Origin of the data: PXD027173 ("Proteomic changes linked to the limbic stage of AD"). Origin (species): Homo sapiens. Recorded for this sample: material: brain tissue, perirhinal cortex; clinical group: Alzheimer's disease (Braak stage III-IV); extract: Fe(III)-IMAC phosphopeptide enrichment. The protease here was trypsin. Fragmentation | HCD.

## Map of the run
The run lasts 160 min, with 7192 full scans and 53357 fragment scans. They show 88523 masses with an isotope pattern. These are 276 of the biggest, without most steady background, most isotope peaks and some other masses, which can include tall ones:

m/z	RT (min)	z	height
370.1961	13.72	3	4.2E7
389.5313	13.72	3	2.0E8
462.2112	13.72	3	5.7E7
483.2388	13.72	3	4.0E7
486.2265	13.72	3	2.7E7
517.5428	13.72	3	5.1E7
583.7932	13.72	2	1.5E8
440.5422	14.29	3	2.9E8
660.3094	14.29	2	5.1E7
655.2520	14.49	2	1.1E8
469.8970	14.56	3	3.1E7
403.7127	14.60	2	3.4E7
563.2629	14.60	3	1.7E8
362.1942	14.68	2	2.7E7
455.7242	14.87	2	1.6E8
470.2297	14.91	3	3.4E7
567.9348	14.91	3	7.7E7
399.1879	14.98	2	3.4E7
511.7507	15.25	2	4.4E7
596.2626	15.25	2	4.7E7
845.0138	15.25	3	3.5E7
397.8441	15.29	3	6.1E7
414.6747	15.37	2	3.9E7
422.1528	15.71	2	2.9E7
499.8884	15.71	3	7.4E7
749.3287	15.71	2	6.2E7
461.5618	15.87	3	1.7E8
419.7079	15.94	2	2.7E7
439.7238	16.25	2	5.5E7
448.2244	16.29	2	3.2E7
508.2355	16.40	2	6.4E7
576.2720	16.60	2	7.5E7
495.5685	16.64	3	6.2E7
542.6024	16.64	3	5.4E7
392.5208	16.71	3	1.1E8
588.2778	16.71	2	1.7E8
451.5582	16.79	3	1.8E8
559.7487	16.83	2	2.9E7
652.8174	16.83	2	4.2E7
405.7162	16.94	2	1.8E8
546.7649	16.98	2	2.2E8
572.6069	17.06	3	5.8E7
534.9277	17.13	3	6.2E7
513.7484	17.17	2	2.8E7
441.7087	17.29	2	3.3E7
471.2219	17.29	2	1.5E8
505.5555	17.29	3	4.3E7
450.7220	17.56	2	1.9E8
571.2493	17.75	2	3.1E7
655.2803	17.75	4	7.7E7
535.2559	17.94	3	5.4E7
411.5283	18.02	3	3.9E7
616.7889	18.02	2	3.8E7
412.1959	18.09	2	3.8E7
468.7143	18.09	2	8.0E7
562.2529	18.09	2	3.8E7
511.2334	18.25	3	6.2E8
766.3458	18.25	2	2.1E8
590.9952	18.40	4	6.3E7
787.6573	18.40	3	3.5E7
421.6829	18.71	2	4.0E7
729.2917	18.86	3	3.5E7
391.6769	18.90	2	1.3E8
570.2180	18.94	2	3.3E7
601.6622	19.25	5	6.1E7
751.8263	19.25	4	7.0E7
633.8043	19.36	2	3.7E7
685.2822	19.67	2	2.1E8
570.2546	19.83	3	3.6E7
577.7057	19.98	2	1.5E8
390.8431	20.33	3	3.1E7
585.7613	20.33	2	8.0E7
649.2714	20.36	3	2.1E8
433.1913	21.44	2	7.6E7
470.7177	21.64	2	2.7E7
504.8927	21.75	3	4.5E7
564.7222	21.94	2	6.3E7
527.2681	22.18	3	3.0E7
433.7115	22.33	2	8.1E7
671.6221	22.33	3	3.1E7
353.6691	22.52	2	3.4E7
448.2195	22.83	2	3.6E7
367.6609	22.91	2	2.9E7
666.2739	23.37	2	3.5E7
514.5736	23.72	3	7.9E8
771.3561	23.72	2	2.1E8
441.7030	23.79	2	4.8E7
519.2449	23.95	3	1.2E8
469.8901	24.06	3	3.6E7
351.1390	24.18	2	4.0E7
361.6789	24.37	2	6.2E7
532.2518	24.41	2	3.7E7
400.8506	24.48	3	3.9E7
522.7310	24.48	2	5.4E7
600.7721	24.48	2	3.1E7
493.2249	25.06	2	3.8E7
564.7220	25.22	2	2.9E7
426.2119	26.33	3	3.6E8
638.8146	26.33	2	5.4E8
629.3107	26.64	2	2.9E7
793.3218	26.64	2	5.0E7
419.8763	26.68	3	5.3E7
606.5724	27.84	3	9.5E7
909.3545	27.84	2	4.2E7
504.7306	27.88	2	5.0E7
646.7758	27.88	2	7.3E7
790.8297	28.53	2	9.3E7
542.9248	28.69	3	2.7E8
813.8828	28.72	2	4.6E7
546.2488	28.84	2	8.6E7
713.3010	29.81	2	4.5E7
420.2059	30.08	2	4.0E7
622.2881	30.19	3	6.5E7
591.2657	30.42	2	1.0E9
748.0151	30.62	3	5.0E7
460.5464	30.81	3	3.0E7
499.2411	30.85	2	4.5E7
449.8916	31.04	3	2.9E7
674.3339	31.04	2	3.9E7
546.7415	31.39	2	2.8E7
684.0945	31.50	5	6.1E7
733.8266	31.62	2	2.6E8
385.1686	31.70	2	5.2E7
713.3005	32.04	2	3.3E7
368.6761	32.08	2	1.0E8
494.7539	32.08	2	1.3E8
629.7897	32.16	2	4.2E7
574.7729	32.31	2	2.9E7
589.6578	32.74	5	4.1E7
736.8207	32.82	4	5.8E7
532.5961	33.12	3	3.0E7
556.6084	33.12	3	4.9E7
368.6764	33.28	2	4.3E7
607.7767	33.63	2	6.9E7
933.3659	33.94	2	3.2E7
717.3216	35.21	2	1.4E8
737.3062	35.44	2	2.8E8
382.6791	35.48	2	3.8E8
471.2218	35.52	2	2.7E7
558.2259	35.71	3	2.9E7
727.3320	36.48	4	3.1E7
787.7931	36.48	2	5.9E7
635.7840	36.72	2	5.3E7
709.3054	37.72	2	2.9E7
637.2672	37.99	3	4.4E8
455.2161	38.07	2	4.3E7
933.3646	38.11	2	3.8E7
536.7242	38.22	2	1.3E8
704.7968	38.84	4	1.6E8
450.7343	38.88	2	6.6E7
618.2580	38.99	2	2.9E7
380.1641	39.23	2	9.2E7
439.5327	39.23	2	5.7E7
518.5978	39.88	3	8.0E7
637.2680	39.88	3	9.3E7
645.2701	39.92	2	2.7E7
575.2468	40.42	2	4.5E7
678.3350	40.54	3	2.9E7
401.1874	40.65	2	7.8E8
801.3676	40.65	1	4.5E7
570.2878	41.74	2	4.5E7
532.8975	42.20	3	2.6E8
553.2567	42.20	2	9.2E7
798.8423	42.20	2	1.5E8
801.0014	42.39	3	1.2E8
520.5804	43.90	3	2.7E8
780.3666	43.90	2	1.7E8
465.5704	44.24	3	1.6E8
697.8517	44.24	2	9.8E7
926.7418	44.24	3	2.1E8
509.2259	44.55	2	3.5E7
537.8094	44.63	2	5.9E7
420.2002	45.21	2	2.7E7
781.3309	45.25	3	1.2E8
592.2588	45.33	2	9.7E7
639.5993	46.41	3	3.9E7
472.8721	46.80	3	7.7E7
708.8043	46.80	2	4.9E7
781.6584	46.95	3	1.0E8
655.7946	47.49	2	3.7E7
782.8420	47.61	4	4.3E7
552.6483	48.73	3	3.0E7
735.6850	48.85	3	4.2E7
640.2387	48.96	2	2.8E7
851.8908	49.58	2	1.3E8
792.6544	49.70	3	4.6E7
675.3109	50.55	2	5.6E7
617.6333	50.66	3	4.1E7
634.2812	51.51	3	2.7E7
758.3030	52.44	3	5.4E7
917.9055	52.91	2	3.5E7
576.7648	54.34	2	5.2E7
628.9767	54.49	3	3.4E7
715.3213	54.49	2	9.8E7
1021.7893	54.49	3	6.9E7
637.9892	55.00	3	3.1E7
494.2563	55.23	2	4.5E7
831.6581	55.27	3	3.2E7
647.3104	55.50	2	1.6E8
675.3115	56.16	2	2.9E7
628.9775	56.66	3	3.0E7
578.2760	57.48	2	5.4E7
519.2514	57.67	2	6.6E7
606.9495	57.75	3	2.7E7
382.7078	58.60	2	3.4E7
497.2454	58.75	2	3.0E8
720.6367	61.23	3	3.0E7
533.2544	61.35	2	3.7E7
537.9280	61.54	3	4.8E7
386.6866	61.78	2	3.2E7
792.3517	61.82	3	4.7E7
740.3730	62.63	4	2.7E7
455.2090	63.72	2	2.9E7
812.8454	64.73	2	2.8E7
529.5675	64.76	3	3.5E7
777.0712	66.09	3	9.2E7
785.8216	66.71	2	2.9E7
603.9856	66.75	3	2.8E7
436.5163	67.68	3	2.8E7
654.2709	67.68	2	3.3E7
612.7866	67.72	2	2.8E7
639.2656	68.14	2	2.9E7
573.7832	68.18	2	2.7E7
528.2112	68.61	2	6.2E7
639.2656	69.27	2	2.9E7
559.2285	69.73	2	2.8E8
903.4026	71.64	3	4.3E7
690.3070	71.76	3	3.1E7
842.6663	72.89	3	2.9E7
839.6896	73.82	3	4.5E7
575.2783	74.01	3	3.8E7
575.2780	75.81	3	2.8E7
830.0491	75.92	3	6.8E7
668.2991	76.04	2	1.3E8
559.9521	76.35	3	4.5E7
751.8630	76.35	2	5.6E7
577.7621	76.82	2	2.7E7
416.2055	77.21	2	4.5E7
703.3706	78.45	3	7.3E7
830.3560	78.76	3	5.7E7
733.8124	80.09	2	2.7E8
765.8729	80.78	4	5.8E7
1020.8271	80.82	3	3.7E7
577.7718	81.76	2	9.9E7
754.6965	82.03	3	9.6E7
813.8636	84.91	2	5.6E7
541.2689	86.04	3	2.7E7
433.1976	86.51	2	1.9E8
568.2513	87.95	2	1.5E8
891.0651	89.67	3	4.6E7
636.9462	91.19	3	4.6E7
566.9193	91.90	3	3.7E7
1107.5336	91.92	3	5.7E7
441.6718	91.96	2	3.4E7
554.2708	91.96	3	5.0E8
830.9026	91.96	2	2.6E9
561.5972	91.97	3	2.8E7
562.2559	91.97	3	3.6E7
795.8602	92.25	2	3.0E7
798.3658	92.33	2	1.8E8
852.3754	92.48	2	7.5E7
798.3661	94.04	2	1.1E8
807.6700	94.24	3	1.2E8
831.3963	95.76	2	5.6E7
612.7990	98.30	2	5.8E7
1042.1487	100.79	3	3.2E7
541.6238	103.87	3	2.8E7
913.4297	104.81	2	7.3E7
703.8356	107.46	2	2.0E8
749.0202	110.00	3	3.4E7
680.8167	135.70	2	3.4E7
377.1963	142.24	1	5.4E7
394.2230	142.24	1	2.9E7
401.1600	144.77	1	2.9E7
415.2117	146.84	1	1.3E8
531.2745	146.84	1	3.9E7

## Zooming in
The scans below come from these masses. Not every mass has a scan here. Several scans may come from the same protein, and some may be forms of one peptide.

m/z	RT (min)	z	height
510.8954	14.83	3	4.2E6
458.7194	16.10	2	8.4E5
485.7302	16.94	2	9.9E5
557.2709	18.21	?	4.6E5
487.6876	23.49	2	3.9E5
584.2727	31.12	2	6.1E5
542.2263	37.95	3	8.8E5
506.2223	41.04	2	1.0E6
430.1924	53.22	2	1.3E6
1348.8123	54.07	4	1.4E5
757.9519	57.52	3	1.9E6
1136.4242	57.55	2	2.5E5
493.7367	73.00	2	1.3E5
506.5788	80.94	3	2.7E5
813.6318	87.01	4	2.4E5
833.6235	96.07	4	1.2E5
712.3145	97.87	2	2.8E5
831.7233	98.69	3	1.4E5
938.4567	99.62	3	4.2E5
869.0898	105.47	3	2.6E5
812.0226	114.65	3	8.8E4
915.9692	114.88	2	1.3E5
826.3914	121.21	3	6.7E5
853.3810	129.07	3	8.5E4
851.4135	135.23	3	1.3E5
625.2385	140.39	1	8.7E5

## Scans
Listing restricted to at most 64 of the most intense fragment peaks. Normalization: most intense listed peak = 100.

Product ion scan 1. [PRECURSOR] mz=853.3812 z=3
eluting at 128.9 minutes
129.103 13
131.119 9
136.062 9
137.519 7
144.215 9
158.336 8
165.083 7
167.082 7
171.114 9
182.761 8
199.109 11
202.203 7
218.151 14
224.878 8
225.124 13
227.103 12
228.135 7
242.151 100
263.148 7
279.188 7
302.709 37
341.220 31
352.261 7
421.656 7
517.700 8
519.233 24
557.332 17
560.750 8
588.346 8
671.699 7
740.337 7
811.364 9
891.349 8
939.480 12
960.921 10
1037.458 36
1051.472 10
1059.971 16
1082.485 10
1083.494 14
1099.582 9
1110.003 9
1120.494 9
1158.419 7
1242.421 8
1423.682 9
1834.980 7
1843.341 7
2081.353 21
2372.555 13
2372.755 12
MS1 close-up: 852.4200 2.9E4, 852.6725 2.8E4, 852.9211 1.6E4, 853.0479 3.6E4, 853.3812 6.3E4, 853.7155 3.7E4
Peptide call: LQVPTPEEMSNLT[Phospho]PESS[Phospho]PELAK at M+1, tentative, 60%; LQVPTPEEMSNLT[Phospho]PES[Phospho]SPELAK at M+1, speculative, 20%
Too few site-determining ions to place the modification firmly.
Peak annotations under the best match: 218.151 = y2; 557.332 = y5; 811.364 = y7; 1037.458 = y9; 519.233 = y9 2+; 242.151 = b2; 341.220 = b3; 129.103 = y1-H2O; 939.480 = y9-H3PO4; 1120.494 = y10-H3PO4; 560.750 = y10-H3PO4 2+; 960.921 = y17-H3PO4 2+; 1059.971 = y19-H3PO4 2+; 225.124 = b2-NH3; 171.114 = PT-CO internal; 199.109 = PT internal; 227.103 = PE internal; 228.135 = QV internal

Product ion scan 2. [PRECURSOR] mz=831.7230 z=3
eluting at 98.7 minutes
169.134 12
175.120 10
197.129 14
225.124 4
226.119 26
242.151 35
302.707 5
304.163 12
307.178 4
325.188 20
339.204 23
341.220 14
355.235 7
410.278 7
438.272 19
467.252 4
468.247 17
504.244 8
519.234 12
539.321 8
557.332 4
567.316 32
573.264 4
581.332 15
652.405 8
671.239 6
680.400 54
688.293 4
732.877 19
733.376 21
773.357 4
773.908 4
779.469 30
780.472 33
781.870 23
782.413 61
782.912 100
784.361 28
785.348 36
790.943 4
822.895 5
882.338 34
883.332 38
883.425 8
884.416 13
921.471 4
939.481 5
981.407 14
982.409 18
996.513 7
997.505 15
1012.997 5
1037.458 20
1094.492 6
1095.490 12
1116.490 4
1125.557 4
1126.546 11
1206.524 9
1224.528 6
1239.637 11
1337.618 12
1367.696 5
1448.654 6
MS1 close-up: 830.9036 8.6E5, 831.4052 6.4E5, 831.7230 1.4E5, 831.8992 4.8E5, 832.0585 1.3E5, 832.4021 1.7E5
Peptide call: LQVPTPEEM[Oxidation]SNLTPESS[Phospho]PELAK, tentative, 55%; LQVPTPEEM[Oxidation]SNLTPES[Phospho]SPELAK, speculative, 35%
Too few site-determining ions to place the modification firmly.
Peak annotations under the best match: 557.332 = y5; 1037.458 = y9; 519.234 = y9 2+; 242.151 = b2; 341.220 = b3; 438.272 = b4; 539.321 = b5; 939.481 = y9-H3PO4; 225.124 = b2-NH3; 410.278 = a4

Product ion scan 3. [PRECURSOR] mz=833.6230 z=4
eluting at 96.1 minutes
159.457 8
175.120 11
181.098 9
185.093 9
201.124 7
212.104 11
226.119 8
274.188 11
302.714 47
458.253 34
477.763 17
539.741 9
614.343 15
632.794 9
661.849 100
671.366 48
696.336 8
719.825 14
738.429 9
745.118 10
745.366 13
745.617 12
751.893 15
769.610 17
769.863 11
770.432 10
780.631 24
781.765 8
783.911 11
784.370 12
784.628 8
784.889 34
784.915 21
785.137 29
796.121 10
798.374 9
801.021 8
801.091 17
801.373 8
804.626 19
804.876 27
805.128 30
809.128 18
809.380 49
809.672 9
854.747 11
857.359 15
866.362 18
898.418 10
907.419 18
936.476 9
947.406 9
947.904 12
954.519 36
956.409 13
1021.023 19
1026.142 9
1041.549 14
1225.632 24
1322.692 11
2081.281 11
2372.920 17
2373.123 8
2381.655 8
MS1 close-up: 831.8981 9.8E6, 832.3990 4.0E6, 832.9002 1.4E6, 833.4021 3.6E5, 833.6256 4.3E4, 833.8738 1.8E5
Peptide call: GTPVHT[Phospho]PKES[Phospho]PAGT[Phospho]PNPTPPSSPSVGGVPWR, speculative, 20%; GTPVHT[Phospho]PKES[Phospho]PAGTPNPT[Phospho]PPSSPSVGGVPWR, speculative, 20%; GT[Phospho]PVHTPKES[Phospho]PAGT[Phospho]PNPTPPSSPSVGGVPWR, speculative, 20%; GT[Phospho]PVHTPKES[Phospho]PAGTPNPT[Phospho]PPSSPSVGGVPWR, speculative, 20%
Too few site-determining ions to place the modification firmly.
Peak annotations under the best match: 175.120 = y1; 458.253 = y3; 614.343 = y5; 671.366 = y6; 770.432 = y7; 954.519 = y9; 477.763 = y9 2+; 1041.549 = y10; 1225.632 = y12; 1322.692 = y13; 661.849 = y13 2+; 947.406 = y26 3+; 898.418 = b8; 751.893 = y15-H2O 2+; 936.476 = y19-H3PO4 2+; 632.794 = b12-H3PO4 2+; 857.359 = b16-H3PO4 2+; 956.409 = b18-H3PO4 2+; 809.128 = prec-H3PO4 4+; 226.119 = PAG internal; 809.380 = prec-H3PO4 4+ isotope

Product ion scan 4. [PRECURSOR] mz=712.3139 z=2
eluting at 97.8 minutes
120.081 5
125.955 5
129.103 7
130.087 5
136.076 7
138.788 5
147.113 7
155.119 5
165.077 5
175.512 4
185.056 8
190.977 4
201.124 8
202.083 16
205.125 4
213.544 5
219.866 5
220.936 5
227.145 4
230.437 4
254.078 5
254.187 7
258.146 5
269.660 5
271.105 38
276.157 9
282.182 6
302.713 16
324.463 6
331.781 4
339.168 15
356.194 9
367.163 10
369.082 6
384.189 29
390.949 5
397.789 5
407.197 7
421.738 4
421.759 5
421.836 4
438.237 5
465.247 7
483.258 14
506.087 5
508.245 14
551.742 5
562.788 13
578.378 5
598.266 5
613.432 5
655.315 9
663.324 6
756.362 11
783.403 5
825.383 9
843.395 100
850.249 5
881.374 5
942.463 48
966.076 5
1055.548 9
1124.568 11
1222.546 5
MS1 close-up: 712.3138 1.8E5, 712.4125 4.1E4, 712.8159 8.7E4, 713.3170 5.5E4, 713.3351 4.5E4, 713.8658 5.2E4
Peptide call: SNS[Phospho]LVSTFTMEK, firm, 99%
Peak annotations: 147.113 = y1; 276.157 = y2; 407.197 = y3; 508.245 = y4; 655.315 = y5; 756.362 = y6; 843.395 = y7; 942.463 = y8; 1055.548 = y9; 1222.546 = y10; 202.083 = b2; 369.082 = b3; 129.103 = y1-H2O; 130.087 = y1-NH3; 258.146 = y2-H2O; 825.383 = y7-H2O; 1124.568 = y10-H3PO4; 562.788 = y10-H3PO4 2+; 185.056 = b2-NH3; 271.105 = b3-H3PO4; 384.189 = b4-H3PO4; 483.258 = b5-H3PO4; 663.324 = prec-H3PO4 2+; 120.081 = imm F

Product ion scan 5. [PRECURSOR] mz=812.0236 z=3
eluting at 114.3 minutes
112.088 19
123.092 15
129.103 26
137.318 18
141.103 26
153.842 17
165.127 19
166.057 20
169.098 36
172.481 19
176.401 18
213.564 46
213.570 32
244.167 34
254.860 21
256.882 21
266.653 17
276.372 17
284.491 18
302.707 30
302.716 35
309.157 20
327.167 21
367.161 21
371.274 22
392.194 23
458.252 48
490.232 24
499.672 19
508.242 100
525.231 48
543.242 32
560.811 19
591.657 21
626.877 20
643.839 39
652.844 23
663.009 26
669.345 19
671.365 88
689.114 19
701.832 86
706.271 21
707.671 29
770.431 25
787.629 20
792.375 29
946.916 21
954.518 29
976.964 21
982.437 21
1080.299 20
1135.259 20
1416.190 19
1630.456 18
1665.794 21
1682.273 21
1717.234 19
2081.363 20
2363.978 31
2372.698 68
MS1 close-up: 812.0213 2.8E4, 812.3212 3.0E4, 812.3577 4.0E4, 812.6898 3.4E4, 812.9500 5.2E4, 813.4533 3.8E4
Peptide call: ESPAGTPNPT[Phospho]PPSS[Phospho]PSVGGVPWR, speculative, 35%; ES[Phospho]PAGTPNPTPPSS[Phospho]PSVGGVPWR, speculative, 20%; ESPAGT[Phospho]PNPTPPSS[Phospho]PSVGGVPWR, speculative, 10%; ESPAGTPNPT[Phospho]PPS[Phospho]SPSVGGVPWR, speculative, 10%
Too few site-determining ions to place the modification firmly.
Peak annotations under the best match: 458.252 = y3; 671.365 = y6; 770.431 = y7; 954.518 = y9; 701.832 = y13 2+; 543.242 = b6; 652.844 = y13-H3PO4 2+; 367.161 = b4-H2O; 525.231 = b6-H2O; 309.157 = PNP internal; 327.167 = PAGT internal; 112.088 = imm R-NH3

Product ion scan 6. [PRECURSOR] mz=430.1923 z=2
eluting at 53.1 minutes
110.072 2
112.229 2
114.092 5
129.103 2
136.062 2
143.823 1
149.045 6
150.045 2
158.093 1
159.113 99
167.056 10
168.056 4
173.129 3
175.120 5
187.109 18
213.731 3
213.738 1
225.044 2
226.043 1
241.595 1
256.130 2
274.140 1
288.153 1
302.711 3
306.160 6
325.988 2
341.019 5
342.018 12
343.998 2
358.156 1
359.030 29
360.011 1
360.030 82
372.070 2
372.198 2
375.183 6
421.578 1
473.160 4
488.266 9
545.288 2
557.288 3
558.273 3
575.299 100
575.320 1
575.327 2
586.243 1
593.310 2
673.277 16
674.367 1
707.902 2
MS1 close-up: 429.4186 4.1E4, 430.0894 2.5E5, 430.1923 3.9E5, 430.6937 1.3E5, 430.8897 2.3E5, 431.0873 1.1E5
Peptide call: SVSLS[Phospho]MR, firm, 99%
Peak annotations: 175.120 = y1; 306.160 = y2; 473.160 = y3; 586.243 = y4; 673.277 = y5; 187.109 = b2; 274.140 = b3; 158.093 = y1-NH3; 375.183 = y3-H3PO4; 488.266 = y4-H3PO4; 575.299 = y5-H3PO4; 288.153 = y5-H3PO4 2+; 674.367 = y6-H3PO4; 256.130 = b3-H2O; 159.113 = a2

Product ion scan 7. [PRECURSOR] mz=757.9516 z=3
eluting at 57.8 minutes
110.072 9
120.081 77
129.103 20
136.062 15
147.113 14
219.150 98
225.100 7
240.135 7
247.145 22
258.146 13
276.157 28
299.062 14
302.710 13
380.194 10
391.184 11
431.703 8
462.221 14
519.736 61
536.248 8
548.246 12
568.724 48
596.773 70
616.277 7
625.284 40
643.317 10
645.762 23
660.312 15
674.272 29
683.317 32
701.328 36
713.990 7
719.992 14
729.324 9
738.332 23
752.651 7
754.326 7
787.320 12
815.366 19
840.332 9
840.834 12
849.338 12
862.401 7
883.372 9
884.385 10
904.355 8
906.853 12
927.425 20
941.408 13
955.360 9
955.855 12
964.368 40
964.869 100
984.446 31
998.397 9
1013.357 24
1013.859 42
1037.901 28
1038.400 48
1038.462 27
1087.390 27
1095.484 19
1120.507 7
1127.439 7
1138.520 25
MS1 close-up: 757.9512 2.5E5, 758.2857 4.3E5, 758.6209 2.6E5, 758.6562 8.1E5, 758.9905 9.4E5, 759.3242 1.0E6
Peptide call: VFDDES[Phospho]DEKEDEEYADEK, firm, 99%
Peak annotations: 147.113 = y1; 276.157 = y2; 391.184 = y3; 462.221 = y4; 625.284 = y5; 754.326 = y6; 883.372 = y7; 998.397 = y8; 1127.439 = y9; 1013.357 = y16 2+; 247.145 = b2; 129.103 = y1-H2O; 258.146 = y2-H2O; 849.338 = y14-H3PO4 2+; 906.853 = y15-H3PO4 2+; 964.368 = y16-H3PO4 2+; 1037.901 = y17-H3PO4 2+; 219.150 = a2; 120.081 = imm F; 1013.859 = y16 2+ isotope; 1038.400 = y17-H3PO4 2+ isotope

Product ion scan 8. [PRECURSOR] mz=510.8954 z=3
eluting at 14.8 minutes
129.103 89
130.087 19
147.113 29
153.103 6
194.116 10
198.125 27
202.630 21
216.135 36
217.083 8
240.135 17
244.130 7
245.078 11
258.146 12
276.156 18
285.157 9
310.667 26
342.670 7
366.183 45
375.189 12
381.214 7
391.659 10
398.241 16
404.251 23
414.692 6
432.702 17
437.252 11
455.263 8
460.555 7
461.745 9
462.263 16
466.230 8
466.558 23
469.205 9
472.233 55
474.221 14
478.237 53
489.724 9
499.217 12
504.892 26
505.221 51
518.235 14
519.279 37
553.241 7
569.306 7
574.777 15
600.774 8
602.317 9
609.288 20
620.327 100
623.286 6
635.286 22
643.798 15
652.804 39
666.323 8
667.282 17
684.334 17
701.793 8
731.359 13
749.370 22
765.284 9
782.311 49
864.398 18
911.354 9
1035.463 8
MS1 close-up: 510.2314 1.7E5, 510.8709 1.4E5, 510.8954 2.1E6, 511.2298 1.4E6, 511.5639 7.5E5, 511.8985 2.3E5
Peptide call: KSS[Phospho]LGNDETDKEK, good, 95%
Peak annotations: 147.113 = y1; 276.156 = y2; 404.251 = y3; 202.630 = y3 2+; 519.279 = y4; 620.327 = y5; 310.667 = y5 2+; 749.370 = y6; 375.189 = y6 2+; 864.398 = y7; 432.702 = y7 2+; 489.724 = y8 2+; 1035.463 = y9; 518.235 = y9 2+; 574.777 = y10 2+; 701.793 = y12 2+; 216.135 = b2; 553.241 = b5; 667.282 = b6; 782.311 = b7; 391.659 = b7 2+; 911.354 = b8; 129.103 = y1-H2O; 130.087 = y1-NH3; 258.146 = y2-H2O; 194.116 = y3-NH3 2+; 602.317 = y5-H2O; 731.359 = y6-H2O; 366.183 = y6-H2O 2+; 609.288 = y11-H3PO4 2+; 652.804 = y12-H3PO4 2+; 198.125 = b2-H2O; 285.157 = b3-H3PO4; 398.241 = b4-H3PO4; 455.263 = b5-H3PO4; 569.306 = b6-H3PO4; 684.334 = b7-H3PO4; 765.284 = b7-NH3; 342.670 = b7-H3PO4 2+; 643.798 = b12-H3PO4 2+; 478.237 = prec-H3PO4 3+; 504.892 = prec-H2O 3+; 505.221 = prec-NH3 3+; 217.083 = TD internal; 244.130 = DK internal; 245.078 = DE internal; 474.221 = ETDK internal

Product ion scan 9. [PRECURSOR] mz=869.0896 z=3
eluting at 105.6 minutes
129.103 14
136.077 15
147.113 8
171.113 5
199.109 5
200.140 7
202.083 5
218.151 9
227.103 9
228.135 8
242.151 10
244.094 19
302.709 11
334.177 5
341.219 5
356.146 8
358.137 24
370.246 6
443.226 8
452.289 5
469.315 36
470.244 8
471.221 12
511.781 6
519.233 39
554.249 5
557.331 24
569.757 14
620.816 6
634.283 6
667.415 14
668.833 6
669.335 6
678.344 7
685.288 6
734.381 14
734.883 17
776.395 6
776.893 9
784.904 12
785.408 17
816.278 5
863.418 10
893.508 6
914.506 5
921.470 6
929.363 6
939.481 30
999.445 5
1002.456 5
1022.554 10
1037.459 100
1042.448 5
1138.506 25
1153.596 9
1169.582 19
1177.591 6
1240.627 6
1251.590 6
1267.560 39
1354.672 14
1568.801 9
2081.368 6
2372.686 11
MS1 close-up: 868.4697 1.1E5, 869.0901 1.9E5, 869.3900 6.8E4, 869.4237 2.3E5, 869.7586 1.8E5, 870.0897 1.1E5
Peptide call: KLQVPTPEEMSNLTPESS[Phospho]PELAK, fair, 75%; KLQVPTPEEMSNLTPES[Phospho]SPELAK, speculative, 20%
Too few site-determining ions to place the modification firmly.
Peak annotations under the best match: 147.113 = y1; 218.151 = y2; 557.331 = y5; 1037.459 = y9; 519.233 = y9 2+; 1138.506 = y10; 569.757 = y10 2+; 1251.590 = y11; 370.246 = b3; 469.315 = b4; 667.415 = b6; 893.508 = b8; 1022.554 = b9; 511.781 = b9 2+; 1153.596 = b10; 1240.627 = b11; 620.816 = b11 2+; 1354.672 = b12; 734.381 = b13 2+; 1568.801 = b14; 784.904 = b14 2+; 129.103 = y1-H2O; 200.140 = y2-H2O; 939.481 = y9-H3PO4; 470.244 = y9-H3PO4 2+; 452.289 = b4-NH3; 668.833 = b12-H2O 2+; 776.395 = b14-NH3 2+; 863.418 = prec-NH3 3+; 171.113 = PT-CO internal; 199.109 = PT internal; 202.083 = SN internal; 227.103 = PE internal; 228.135 = QV internal; 242.151 = LQ internal; 341.219 = LQV internal; 356.146 = PEE internal; 554.249 = PTPEE internal; 685.288 = PTPEEM internal; 669.335 = b12-H2O 2+ isotope; 734.883 = b13 2+ isotope; 776.893 = b14-NH3 2+ isotope; 785.408 = b14 2+ isotope

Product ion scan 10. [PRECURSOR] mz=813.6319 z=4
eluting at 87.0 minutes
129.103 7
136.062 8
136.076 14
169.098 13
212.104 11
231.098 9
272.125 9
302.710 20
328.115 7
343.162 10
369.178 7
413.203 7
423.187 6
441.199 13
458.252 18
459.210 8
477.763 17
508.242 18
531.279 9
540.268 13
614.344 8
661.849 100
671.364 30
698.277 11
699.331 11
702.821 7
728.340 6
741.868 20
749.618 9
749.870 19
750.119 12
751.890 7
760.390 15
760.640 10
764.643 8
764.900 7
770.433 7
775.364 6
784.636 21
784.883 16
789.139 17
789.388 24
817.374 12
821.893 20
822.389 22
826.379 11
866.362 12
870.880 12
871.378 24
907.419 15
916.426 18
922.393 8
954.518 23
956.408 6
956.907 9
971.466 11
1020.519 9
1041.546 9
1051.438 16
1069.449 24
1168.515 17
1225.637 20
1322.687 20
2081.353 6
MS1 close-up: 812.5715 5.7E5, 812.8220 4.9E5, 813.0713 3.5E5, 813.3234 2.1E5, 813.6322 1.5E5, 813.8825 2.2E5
Peptide call: GTPVHTPKES[Phospho]PAGT[Phospho]PNPTPPSSPSVGGVPWR, speculative, 25%; GTPVHT[Phospho]PKESPAGT[Phospho]PNPTPPSSPSVGGVPWR, speculative, 15%; GT[Phospho]PVHTPKESPAGT[Phospho]PNPTPPSSPSVGGVPWR, speculative, 15%; GTPVHT[Phospho]PKES[Phospho]PAGTPNPTPPSSPSVGGVPWR, speculative, 10%
Too few site-determining ions to place the modification firmly.
Peak annotations under the best match: 458.252 = y3; 614.344 = y5; 671.364 = y6; 770.433 = y7; 954.518 = y9; 477.763 = y9 2+; 1041.546 = y10; 1225.637 = y12; 1322.687 = y13; 661.849 = y13 2+; 866.362 = b16 2+; 751.890 = y15-H2O 2+; 1020.519 = y21-H3PO4 2+; 817.374 = b16-H3PO4 2+; 916.426 = b18-H3PO4 2+; 956.408 = b18-H2O 2+; 956.907 = b18-NH3 2+; 789.139 = prec-H3PO4 4+; 272.125 = PSS internal; 369.178 = PPSS internal; 789.388 = prec-H3PO4 4+ isotope

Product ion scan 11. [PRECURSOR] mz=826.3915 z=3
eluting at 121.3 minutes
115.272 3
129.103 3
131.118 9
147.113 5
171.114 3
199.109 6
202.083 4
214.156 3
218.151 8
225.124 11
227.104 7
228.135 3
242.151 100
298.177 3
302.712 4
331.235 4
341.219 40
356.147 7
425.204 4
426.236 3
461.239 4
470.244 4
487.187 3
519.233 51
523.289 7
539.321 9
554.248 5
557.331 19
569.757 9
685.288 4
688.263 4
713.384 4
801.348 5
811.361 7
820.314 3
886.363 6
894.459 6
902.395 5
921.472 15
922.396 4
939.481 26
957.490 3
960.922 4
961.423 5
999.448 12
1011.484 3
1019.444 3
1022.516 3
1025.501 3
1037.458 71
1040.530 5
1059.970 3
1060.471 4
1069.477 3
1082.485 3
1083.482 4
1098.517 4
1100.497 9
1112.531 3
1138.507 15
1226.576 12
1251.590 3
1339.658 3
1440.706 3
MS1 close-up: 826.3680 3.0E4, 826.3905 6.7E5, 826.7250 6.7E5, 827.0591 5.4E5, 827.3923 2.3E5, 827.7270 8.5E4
Peptide call: LQVPTPEEMSNLTPESS[Phospho]PELAK, fair, 80%; LQVPTPEEMSNLTPES[Phospho]SPELAK, speculative, 20%
Too few site-determining ions to place the modification firmly.
Peak annotations under the best match: 147.113 = y1; 218.151 = y2; 331.235 = y3; 557.331 = y5; 811.361 = y7; 1037.458 = y9; 519.233 = y9 2+; 1138.507 = y10; 569.757 = y10 2+; 1251.590 = y11; 242.151 = b2; 341.219 = b3; 539.321 = b5; 894.459 = b8; 1025.501 = b9; 1112.531 = b10; 1226.576 = b11; 1339.658 = b12; 1440.706 = b13; 129.103 = y1-H2O; 713.384 = y7-H3PO4; 922.396 = y8-H2O; 939.481 = y9-H3PO4; 1019.444 = y9-H2O; 470.244 = y9-H3PO4 2+; 1040.530 = y10-H3PO4; 960.922 = y17-H2O 2+; 1059.970 = y19-H2O 2+; 1060.471 = y19-NH3 2+; 225.124 = b2-NH3; 214.156 = a2; 171.114 = PT-CO internal; 199.109 = PT internal; 202.083 = SN internal; 227.104 = PE internal; 228.135 = QV internal; 298.177 = VPT internal; 356.147 = PEE internal; 425.204 = PTPE internal; 426.236 = QVPT internal; 487.187 = PEEM internal; 554.248 = PTPEE internal; 685.288 = PTPEEM internal; 688.263 = PEEMSN internal; 961.423 = y17-H2O 2+ isotope

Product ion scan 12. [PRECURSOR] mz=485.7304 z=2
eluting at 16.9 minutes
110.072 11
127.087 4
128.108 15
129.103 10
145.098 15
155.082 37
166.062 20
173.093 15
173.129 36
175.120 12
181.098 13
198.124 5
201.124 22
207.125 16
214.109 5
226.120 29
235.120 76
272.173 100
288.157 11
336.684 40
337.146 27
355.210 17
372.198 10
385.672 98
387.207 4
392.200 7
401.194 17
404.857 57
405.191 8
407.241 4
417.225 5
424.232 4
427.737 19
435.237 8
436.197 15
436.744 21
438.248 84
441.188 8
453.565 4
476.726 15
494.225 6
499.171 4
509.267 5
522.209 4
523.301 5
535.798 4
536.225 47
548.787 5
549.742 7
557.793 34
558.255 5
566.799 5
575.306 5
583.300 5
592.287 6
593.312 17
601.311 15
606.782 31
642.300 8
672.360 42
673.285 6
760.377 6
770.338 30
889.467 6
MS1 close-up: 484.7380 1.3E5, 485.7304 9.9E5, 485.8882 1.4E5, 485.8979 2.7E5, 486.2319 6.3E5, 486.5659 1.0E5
Peptide call: VTPHPS[Phospho]PR, firm, 99%
Peak annotations: 175.120 = y1; 272.173 = y2; 536.225 = y4; 673.285 = y5; 337.146 = y5 2+; 770.338 = y6; 385.672 = y6 2+; 436.197 = y7 2+; 201.124 = b2; 435.237 = b4; 438.248 = y4-H3PO4; 575.306 = y5-H3PO4; 288.157 = y5-H3PO4 2+; 672.360 = y6-H3PO4; 336.684 = y6-H3PO4 2+; 387.207 = y7-H3PO4 2+; 417.225 = b4-H2O; 601.311 = b6-H3PO4; 173.129 = a2; 407.241 = a4; 436.744 = prec-H3PO4 2+; 476.726 = prec-H2O 2+; 207.125 = PH-CO internal; 235.120 = PH internal; 499.171 = PHPS[Phospho] internal; 110.072 = imm H

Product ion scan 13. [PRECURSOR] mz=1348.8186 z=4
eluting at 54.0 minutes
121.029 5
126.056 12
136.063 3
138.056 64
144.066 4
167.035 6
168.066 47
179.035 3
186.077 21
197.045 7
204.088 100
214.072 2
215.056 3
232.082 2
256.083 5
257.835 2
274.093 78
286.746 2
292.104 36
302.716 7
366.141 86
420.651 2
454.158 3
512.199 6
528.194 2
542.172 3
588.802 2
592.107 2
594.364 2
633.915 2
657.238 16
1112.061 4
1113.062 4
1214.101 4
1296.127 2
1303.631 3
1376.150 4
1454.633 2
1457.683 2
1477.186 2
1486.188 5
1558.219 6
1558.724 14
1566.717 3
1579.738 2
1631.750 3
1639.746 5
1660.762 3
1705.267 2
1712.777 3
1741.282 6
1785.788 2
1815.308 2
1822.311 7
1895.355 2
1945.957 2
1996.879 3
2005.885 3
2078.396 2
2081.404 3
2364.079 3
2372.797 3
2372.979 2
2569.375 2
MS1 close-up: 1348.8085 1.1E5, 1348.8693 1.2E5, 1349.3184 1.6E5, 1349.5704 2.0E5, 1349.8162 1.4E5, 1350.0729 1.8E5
Peptide call: unassigned

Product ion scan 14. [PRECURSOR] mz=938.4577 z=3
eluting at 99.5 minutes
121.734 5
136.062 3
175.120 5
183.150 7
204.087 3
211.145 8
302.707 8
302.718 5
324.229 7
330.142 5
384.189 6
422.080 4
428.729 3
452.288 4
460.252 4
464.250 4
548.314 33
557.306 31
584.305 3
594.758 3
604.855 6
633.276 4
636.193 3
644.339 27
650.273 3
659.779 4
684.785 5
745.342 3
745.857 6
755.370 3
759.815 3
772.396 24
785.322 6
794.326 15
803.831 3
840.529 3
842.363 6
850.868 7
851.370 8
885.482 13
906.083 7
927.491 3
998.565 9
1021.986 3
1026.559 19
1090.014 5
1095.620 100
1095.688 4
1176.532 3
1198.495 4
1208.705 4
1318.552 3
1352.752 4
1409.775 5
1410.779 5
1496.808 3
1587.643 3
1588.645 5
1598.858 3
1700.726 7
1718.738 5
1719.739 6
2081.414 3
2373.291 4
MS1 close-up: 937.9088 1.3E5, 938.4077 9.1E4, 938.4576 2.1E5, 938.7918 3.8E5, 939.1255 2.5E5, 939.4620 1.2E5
Peptide call: NSQPHS[Phospho]PTSSLTSGGSLPLLQSPPSTR, fair, 75%; NSQPHSPTS[Phospho]SLTSGGSLPLLQSPPSTR, speculative, 10%; NSQPHSPT[Phospho]SSLTSGGSLPLLQSPPSTR, speculative, 5%
Too few site-determining ions to place the modification firmly.
Peak annotations under the best match: 175.120 = y1; 460.252 = y4; 557.306 = y5; 644.339 = y6; 772.396 = y7; 885.482 = y8; 998.565 = y9; 1095.620 = y10; 548.314 = y10 2+; 1208.705 = y11; 604.855 = y11 2+; 1352.752 = y13; 1409.775 = y14; 1496.808 = y15; 330.142 = b3; 759.815 = b15 2+; 1718.738 = b17; 755.370 = y7-NH3; 633.276 = b6-H3PO4; 1198.495 = b11-H2O; 650.273 = b12-H2O 2+; 1587.643 = b16-H2O; 1588.645 = b16-NH3; 794.326 = b16-H2O 2+; 1700.726 = b17-H2O; 850.868 = b17-H2O 2+; 183.150 = LP-CO internal; 211.145 = LP internal; 324.229 = LPL internal; 452.288 = PLLQ internal; 851.370 = b17-H2O 2+ isotope; 1410.779 = y14 isotope; 1719.739 = b17 isotope

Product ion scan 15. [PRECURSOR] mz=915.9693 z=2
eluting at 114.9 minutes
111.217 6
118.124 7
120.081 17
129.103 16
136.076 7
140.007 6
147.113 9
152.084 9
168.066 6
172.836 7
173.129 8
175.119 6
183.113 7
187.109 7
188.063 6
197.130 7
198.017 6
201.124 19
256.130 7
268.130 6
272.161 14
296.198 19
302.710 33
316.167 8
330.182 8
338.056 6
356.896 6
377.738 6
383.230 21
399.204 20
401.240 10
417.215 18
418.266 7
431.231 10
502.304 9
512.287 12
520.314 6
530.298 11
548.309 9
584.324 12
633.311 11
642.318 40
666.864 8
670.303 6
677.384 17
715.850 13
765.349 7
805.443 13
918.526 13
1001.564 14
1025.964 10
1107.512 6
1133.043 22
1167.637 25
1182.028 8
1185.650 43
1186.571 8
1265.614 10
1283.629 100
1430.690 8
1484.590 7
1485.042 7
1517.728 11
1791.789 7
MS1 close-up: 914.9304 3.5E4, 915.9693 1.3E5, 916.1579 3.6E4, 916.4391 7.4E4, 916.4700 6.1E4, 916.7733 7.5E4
Peptide call: VTLSFPST[Phospho]LQTGTGTLK, good, 90%; VTLSFPS[Phospho]TLQTGTGTLK, speculative, 10%
Too few site-determining ions to place the modification firmly.
Peak annotations under the best match: 147.113 = y1; 418.266 = y4; 677.384 = y7; 805.443 = y8; 918.526 = y9; 1186.571 = y11; 1283.629 = y12; 642.318 = y12 2+; 1430.690 = y13; 715.850 = y13 2+; 1517.728 = y14; 201.124 = b2; 401.240 = b4; 548.309 = b5; 129.103 = y1-H2O; 1001.564 = y10-H3PO4; 1185.650 = y12-H3PO4; 1265.614 = y12-H2O; 633.311 = y12-H2O 2+; 666.864 = y13-H3PO4 2+; 183.113 = b2-H2O; 296.198 = b3-H2O; 383.230 = b4-H2O; 530.298 = b5-H2O; 173.129 = a2; 520.314 = a5; 272.161 = GTL internal; 120.081 = imm F

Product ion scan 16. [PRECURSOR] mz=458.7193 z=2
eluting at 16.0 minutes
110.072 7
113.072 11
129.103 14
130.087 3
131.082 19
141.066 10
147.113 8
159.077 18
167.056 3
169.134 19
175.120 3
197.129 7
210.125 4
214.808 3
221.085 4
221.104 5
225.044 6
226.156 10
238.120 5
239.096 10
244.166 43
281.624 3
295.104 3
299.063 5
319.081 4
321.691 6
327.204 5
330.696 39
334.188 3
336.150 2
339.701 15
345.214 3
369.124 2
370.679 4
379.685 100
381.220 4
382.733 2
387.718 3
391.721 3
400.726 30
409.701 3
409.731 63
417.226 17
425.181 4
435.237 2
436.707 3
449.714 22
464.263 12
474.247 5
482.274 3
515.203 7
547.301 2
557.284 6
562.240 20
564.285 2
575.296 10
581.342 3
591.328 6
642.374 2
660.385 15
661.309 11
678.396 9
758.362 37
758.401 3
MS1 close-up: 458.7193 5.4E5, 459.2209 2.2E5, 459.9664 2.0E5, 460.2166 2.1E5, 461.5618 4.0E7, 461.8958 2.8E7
Peptide call: GTPVHT[Phospho]PK, firm, 99%
Peak annotations: 147.113 = y1; 244.166 = y2; 425.181 = y3; 562.240 = y4; 281.624 = y4 2+; 661.309 = y5; 758.362 = y6; 379.685 = y6 2+; 159.077 = b2; 129.103 = y1-H2O; 130.087 = y1-NH3; 226.156 = y2-H2O; 327.204 = y3-H3PO4; 464.263 = y4-H3PO4; 660.385 = y6-H3PO4; 330.696 = y6-H3PO4 2+; 370.679 = y6-H2O 2+; 381.220 = y7-H3PO4 2+; 141.066 = b2-H2O; 238.120 = b3-H2O; 474.247 = b5-H2O; 575.296 = b6-H3PO4; 131.082 = a2; 409.731 = prec-H3PO4 2+; 449.714 = prec-H2O 2+; 169.134 = PV-CO internal; 197.129 = PV internal; 319.081 = HT[Phospho] internal; 334.188 = PVH internal; 435.237 = TPVH internal; 515.203 = PVHT[Phospho] internal; 110.072 = imm H

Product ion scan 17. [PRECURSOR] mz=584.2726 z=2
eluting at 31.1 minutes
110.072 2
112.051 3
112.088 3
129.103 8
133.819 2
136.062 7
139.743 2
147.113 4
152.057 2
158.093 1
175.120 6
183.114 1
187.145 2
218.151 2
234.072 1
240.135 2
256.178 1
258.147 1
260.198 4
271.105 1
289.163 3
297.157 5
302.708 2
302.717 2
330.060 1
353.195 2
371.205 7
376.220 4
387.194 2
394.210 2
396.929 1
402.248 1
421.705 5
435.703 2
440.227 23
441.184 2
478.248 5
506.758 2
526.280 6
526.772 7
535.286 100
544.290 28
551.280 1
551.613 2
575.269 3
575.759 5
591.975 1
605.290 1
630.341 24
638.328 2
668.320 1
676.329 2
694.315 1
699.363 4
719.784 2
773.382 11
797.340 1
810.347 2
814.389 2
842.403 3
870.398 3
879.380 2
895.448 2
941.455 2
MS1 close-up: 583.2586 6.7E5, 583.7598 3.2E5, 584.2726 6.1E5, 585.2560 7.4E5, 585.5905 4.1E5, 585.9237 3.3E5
Peptide call: RVDS[Phospho]PMLNR, firm, 99%
Peak annotations: 175.120 = y1; 289.163 = y2; 402.248 = y3; 630.341 = y5; 797.340 = y6; 256.178 = b2; 371.205 = b3; 879.380 = b7; 158.093 = y1-NH3; 699.363 = y6-H3PO4; 814.389 = y7-H3PO4; 353.195 = b3-H2O; 440.227 = b4-H3PO4; 668.320 = b6-H3PO4; 895.448 = b8-H3PO4; 535.286 = prec-H3PO4 2+; 575.269 = prec-H2O 2+; 575.759 = prec-NH3 2+; 112.088 = imm R-NH3

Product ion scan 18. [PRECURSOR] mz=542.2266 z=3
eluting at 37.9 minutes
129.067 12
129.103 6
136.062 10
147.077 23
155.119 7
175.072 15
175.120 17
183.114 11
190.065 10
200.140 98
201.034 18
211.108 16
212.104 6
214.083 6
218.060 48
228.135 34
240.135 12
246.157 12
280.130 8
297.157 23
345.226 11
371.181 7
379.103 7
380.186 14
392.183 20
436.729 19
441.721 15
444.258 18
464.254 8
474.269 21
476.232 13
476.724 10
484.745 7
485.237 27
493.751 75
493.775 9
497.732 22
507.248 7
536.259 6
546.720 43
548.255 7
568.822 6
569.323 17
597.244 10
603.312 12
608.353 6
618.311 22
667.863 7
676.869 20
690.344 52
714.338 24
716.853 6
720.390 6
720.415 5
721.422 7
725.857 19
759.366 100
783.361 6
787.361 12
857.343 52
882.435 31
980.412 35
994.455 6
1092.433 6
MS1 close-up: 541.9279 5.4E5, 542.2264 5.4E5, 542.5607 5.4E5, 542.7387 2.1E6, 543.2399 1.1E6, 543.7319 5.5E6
Peptide call: GC[Carbamidomethyl]LTTPNS[Phospho]PSMHSR, good, 90%
Peak annotations: 175.120 = y1; 714.338 = y6; 1092.433 = y9; 546.720 = y9 2+; 597.244 = y10 2+; 218.060 = b2; 783.361 = y7-H3PO4; 392.183 = y7-H3PO4 2+; 994.455 = y9-H3PO4; 497.732 = y9-H3PO4 2+; 548.255 = y10-H3PO4 2+; 190.065 = a2

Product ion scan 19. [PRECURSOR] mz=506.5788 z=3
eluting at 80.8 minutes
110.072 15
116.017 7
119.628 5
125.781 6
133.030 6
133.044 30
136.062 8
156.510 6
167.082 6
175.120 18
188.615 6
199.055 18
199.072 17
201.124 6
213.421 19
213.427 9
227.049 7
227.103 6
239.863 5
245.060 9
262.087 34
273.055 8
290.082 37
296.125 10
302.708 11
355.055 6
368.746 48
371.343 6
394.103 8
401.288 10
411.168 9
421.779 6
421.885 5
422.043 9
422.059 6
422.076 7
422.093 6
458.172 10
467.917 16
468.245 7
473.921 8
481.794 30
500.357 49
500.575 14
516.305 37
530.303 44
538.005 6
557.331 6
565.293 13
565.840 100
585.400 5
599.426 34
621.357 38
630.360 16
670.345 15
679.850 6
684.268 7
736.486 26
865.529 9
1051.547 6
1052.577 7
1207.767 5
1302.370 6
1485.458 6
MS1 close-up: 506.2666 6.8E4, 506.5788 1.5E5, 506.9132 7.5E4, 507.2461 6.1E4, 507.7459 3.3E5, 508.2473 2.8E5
Peptide call: C[Carbamidomethyl]EVS[Phospho]PEHVVLLR, firm, 99%
Peak annotations: 175.120 = y1; 401.288 = y3; 500.357 = y4; 599.426 = y5; 736.486 = y6; 368.746 = y6 2+; 865.529 = y7; 481.794 = y8 2+; 565.293 = y9 2+; 290.082 = b2; 516.305 = y9-H3PO4 2+; 565.840 = y10-H3PO4 2+; 630.360 = y11-H3PO4 2+; 670.345 = y11-H2O 2+; 458.172 = b4-H3PO4; 684.268 = b6-H3PO4; 411.168 = b7-H3PO4 2+; 133.044 = a1; 262.087 = a2; 473.921 = prec-H3PO4 3+; 500.575 = prec-H2O 3+; 227.103 = PE internal; 394.103 = S[Phospho]PE internal; 110.072 = imm H

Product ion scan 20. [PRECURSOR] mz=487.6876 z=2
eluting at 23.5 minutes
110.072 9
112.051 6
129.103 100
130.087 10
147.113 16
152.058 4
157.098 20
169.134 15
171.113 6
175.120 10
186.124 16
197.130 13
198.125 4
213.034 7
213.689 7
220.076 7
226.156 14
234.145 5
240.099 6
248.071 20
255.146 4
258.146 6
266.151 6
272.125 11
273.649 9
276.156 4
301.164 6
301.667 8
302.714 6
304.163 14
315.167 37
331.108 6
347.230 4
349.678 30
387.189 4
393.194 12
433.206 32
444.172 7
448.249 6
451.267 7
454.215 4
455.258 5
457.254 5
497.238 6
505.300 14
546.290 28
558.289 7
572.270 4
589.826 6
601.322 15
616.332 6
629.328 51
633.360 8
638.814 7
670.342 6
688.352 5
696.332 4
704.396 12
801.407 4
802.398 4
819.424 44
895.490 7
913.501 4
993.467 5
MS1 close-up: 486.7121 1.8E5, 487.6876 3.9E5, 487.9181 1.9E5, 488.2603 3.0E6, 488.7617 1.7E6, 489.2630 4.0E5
Peptide call: SC[Carbamidomethyl]T[Phospho]LEER, good, 95%
Peak annotations: 175.120 = y1; 304.163 = y2; 433.206 = y3; 546.290 = y4; 273.649 = y4 2+; 444.172 = y6 2+; 248.071 = b2; 629.328 = y5-H3PO4; 315.167 = y5-H3PO4 2+; 331.108 = b3-H3PO4; 220.076 = a2
Apparently also in the isolation window: GVDAQGTLSK (2+, m/z 488.26): 147.113 = y1; 157.098 = b2; 234.145 = y2; 272.125 = b3; 347.230 = y3; 505.300 = y5; 633.360 = y6; 704.396 = y7; 819.424 = y8

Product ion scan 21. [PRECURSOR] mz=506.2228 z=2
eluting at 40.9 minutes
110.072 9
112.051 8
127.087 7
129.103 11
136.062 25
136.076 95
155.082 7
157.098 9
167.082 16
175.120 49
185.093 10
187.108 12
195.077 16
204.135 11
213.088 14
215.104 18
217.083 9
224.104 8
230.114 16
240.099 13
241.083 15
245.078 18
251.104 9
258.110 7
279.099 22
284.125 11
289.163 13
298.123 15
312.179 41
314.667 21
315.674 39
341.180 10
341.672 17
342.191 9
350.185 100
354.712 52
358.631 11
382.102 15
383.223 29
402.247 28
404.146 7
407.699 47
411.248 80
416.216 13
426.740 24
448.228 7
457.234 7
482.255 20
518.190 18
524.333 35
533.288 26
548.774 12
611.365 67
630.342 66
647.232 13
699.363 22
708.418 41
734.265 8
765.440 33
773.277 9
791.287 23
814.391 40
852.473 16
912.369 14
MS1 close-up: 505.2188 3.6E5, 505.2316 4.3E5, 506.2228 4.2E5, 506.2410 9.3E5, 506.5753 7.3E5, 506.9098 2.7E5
Compared with scan 17, the neutral mass is about 156.10 Da lighter. The peaks in common include that scan's y1, y2, y3 and y5. Shifted by that mass: scan 17's b3 to 215.104 (b2 here).
Peptide call: VDS[Phospho]PMLNR, firm, 99%
Peak annotations: 175.120 = y1; 289.163 = y2; 402.247 = y3; 533.288 = y4; 630.342 = y5; 315.674 = y5 2+; 912.369 = y7; 215.104 = b2; 382.102 = b3; 699.363 = y6-H3PO4; 350.185 = y6-H3PO4 2+; 814.391 = y7-H3PO4; 407.699 = y7-H3PO4 2+; 284.125 = b3-H3PO4; 187.108 = a2; 457.234 = prec-H3PO4 2+
Apparently also in the isolation window: QEYDESGPSIVHR (3+, m/z 506.24): 258.110 = b2; 312.179 = y2; 411.248 = y3; 524.333 = y4; 611.365 = y5; 708.418 = y6; 765.440 = y7; 852.473 = y8

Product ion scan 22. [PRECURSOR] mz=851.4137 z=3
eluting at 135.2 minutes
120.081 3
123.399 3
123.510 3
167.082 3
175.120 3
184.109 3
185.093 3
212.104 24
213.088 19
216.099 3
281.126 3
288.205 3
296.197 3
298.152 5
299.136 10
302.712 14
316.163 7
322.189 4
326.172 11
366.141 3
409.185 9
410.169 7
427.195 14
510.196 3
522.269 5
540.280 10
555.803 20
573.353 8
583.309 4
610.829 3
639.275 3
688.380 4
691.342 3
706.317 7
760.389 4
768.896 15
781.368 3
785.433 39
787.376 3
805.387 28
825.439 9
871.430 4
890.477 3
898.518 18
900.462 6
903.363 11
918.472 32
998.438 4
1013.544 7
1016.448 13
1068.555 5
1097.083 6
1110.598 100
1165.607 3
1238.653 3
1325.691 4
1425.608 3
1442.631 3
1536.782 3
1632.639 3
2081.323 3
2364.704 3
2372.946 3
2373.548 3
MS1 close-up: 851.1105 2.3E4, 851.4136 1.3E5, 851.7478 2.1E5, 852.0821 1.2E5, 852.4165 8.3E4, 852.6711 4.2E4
Peptide call: GGPGDGS[Phospho]PVVLPNSQPDLPDVWLR, firm, 99%
Peak annotations: 175.120 = y1; 288.205 = y2; 573.353 = y4; 688.380 = y5; 785.433 = y6; 898.518 = y7; 1013.544 = y8; 1110.598 = y9; 555.803 = y9 2+; 1238.653 = y10; 1325.691 = y11; 1536.782 = y13; 768.896 = y13 2+; 825.439 = y14 2+; 212.104 = b3; 903.363 = b10; 1016.448 = b11; 1442.631 = b15; 610.829 = y10-H2O 2+; 760.389 = y13-NH3 2+; 366.141 = b5-H2O; 510.196 = b7-H3PO4; 706.317 = b9-H3PO4; 805.387 = b10-H3PO4; 918.472 = b11-H3PO4; 998.438 = b11-H2O; 1425.608 = b15-NH3; 184.109 = a3; 185.093 = PD-CO internal; 213.088 = PD internal; 216.099 = SQ internal; 281.126 = PNS-H2O internal; 296.197 = PVV internal; 299.136 = PNS internal; 326.172 = PDL internal; 427.195 = PNSQ internal; 639.275 = PNSQPD internal

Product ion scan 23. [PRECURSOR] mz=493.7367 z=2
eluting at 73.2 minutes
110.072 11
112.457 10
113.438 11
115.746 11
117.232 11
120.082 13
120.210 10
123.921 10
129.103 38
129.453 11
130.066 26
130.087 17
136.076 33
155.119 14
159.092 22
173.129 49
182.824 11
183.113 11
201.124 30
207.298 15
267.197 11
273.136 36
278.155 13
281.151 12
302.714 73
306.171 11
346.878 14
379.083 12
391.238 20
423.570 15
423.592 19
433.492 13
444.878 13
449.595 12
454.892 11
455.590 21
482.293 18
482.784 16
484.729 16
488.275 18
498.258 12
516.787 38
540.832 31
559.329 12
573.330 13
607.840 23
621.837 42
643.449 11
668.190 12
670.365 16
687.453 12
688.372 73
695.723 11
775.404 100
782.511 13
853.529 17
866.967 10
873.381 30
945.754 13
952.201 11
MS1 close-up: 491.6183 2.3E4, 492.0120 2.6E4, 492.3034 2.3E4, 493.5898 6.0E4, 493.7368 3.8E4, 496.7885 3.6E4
Peptide call: LSES[Phospho]VLMK, firm, 98%
Peak annotations: 278.155 = y2; 391.238 = y3; 873.381 = y7; 201.124 = b2; 129.103 = y1-H2O; 130.087 = y1-NH3; 559.329 = y5-H3PO4; 688.372 = y6-H3PO4; 775.404 = y7-H3PO4; 183.113 = b2-H2O; 498.258 = b5-H3PO4; 173.129 = a2; 484.729 = prec-H2O 2+

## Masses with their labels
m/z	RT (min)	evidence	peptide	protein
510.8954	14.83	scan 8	KSS[Phospho]LGNDETDKEK	COBL
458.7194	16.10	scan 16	GTPVHT[Phospho]PK	BRSK2
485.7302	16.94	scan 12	VTPHPS[Phospho]PR	BRSK2
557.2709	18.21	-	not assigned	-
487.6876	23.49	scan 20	SC[Carbamidomethyl]T[Phospho]LEER	PMM1
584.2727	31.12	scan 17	RVDS[Phospho]PMLNR	BRSK2
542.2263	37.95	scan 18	GC[Carbamidomethyl]LTTPNS[Phospho]PSMHSR	COBL
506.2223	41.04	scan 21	VDS[Phospho]PMLNR	BRSK2
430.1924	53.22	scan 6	SVSLS[Phospho]MR	BNIP3L
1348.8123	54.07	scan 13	not assigned	-
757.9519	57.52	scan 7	VFDDES[Phospho]DEKEDEEYADEK	HTATSF1
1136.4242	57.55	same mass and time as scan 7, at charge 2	VFDDES[Phospho]DEKEDEEYADEK	HTATSF1
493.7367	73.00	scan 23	LSES[Phospho]VLMK	BRSK2 (or a close relative)
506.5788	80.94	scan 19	C[Carbamidomethyl]EVS[Phospho]PEHVVLLR	COBL
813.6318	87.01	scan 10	GTPVHTPKES[Phospho]PAGT[Phospho]PNPTPPSSPSVGGVPWR (only a guess)	BRSK2, if the peptide is right
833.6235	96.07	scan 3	GTPVHT[Phospho]PKES[Phospho]PAGT[Phospho]PNPTPPSSPSVGGVPWR (only a guess)	BRSK2, if the peptide is right
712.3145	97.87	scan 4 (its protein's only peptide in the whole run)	SNS[Phospho]LVSTFTMEK	PLEKHA1 (rests on one peptide)
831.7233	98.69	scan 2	LQVPTPEEM[Oxidation]SNLTPESS[Phospho]PELAK (site uncertain)	BRSK2
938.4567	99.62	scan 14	NSQPHS[Phospho]PTSSLTSGGSLPLLQSPPSTR (site uncertain)	AMOT
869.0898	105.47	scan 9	KLQVPTPEEMSNLTPESS[Phospho]PELAK (site uncertain)	BRSK2
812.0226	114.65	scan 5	ESPAGTPNPT[Phospho]PPSS[Phospho]PSVGGVPWR (only a guess)	BRSK2, if the peptide is right
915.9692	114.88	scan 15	VTLSFPST[Phospho]LQTGTGTLK (site uncertain)	NPEPPS (or a close relative)
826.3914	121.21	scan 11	LQVPTPEEMSNLTPESS[Phospho]PELAK (site uncertain)	BRSK2
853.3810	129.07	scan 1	LQVPTPEEMSNLT[Phospho]PESS[Phospho]PELAK at M+1 (site uncertain)	BRSK2
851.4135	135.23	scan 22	GGPGDGS[Phospho]PVVLPNSQPDLPDVWLR	DISP2
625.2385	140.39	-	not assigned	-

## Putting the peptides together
- Scans 1, 2, 9, 11, 12, 16, 17, 21 and 23: 7 peptides of Serine/threonine-protein kinase BRSK2 (BRSK2, Q8IWQ3). These scans cover residues 55-62, 364-372, 430-437, 446-453 and 496-518 of its 736 residues. 1 of the peptides could also come from a close relative. Scans 3, 5 and 10 may belong here too.
- Scans 8, 18 and 19: 3 peptides of Protein cordon-bleu (COBL, O75128). These scans cover residues 188-199, 233-245 and 262-275 of its 1261 residues.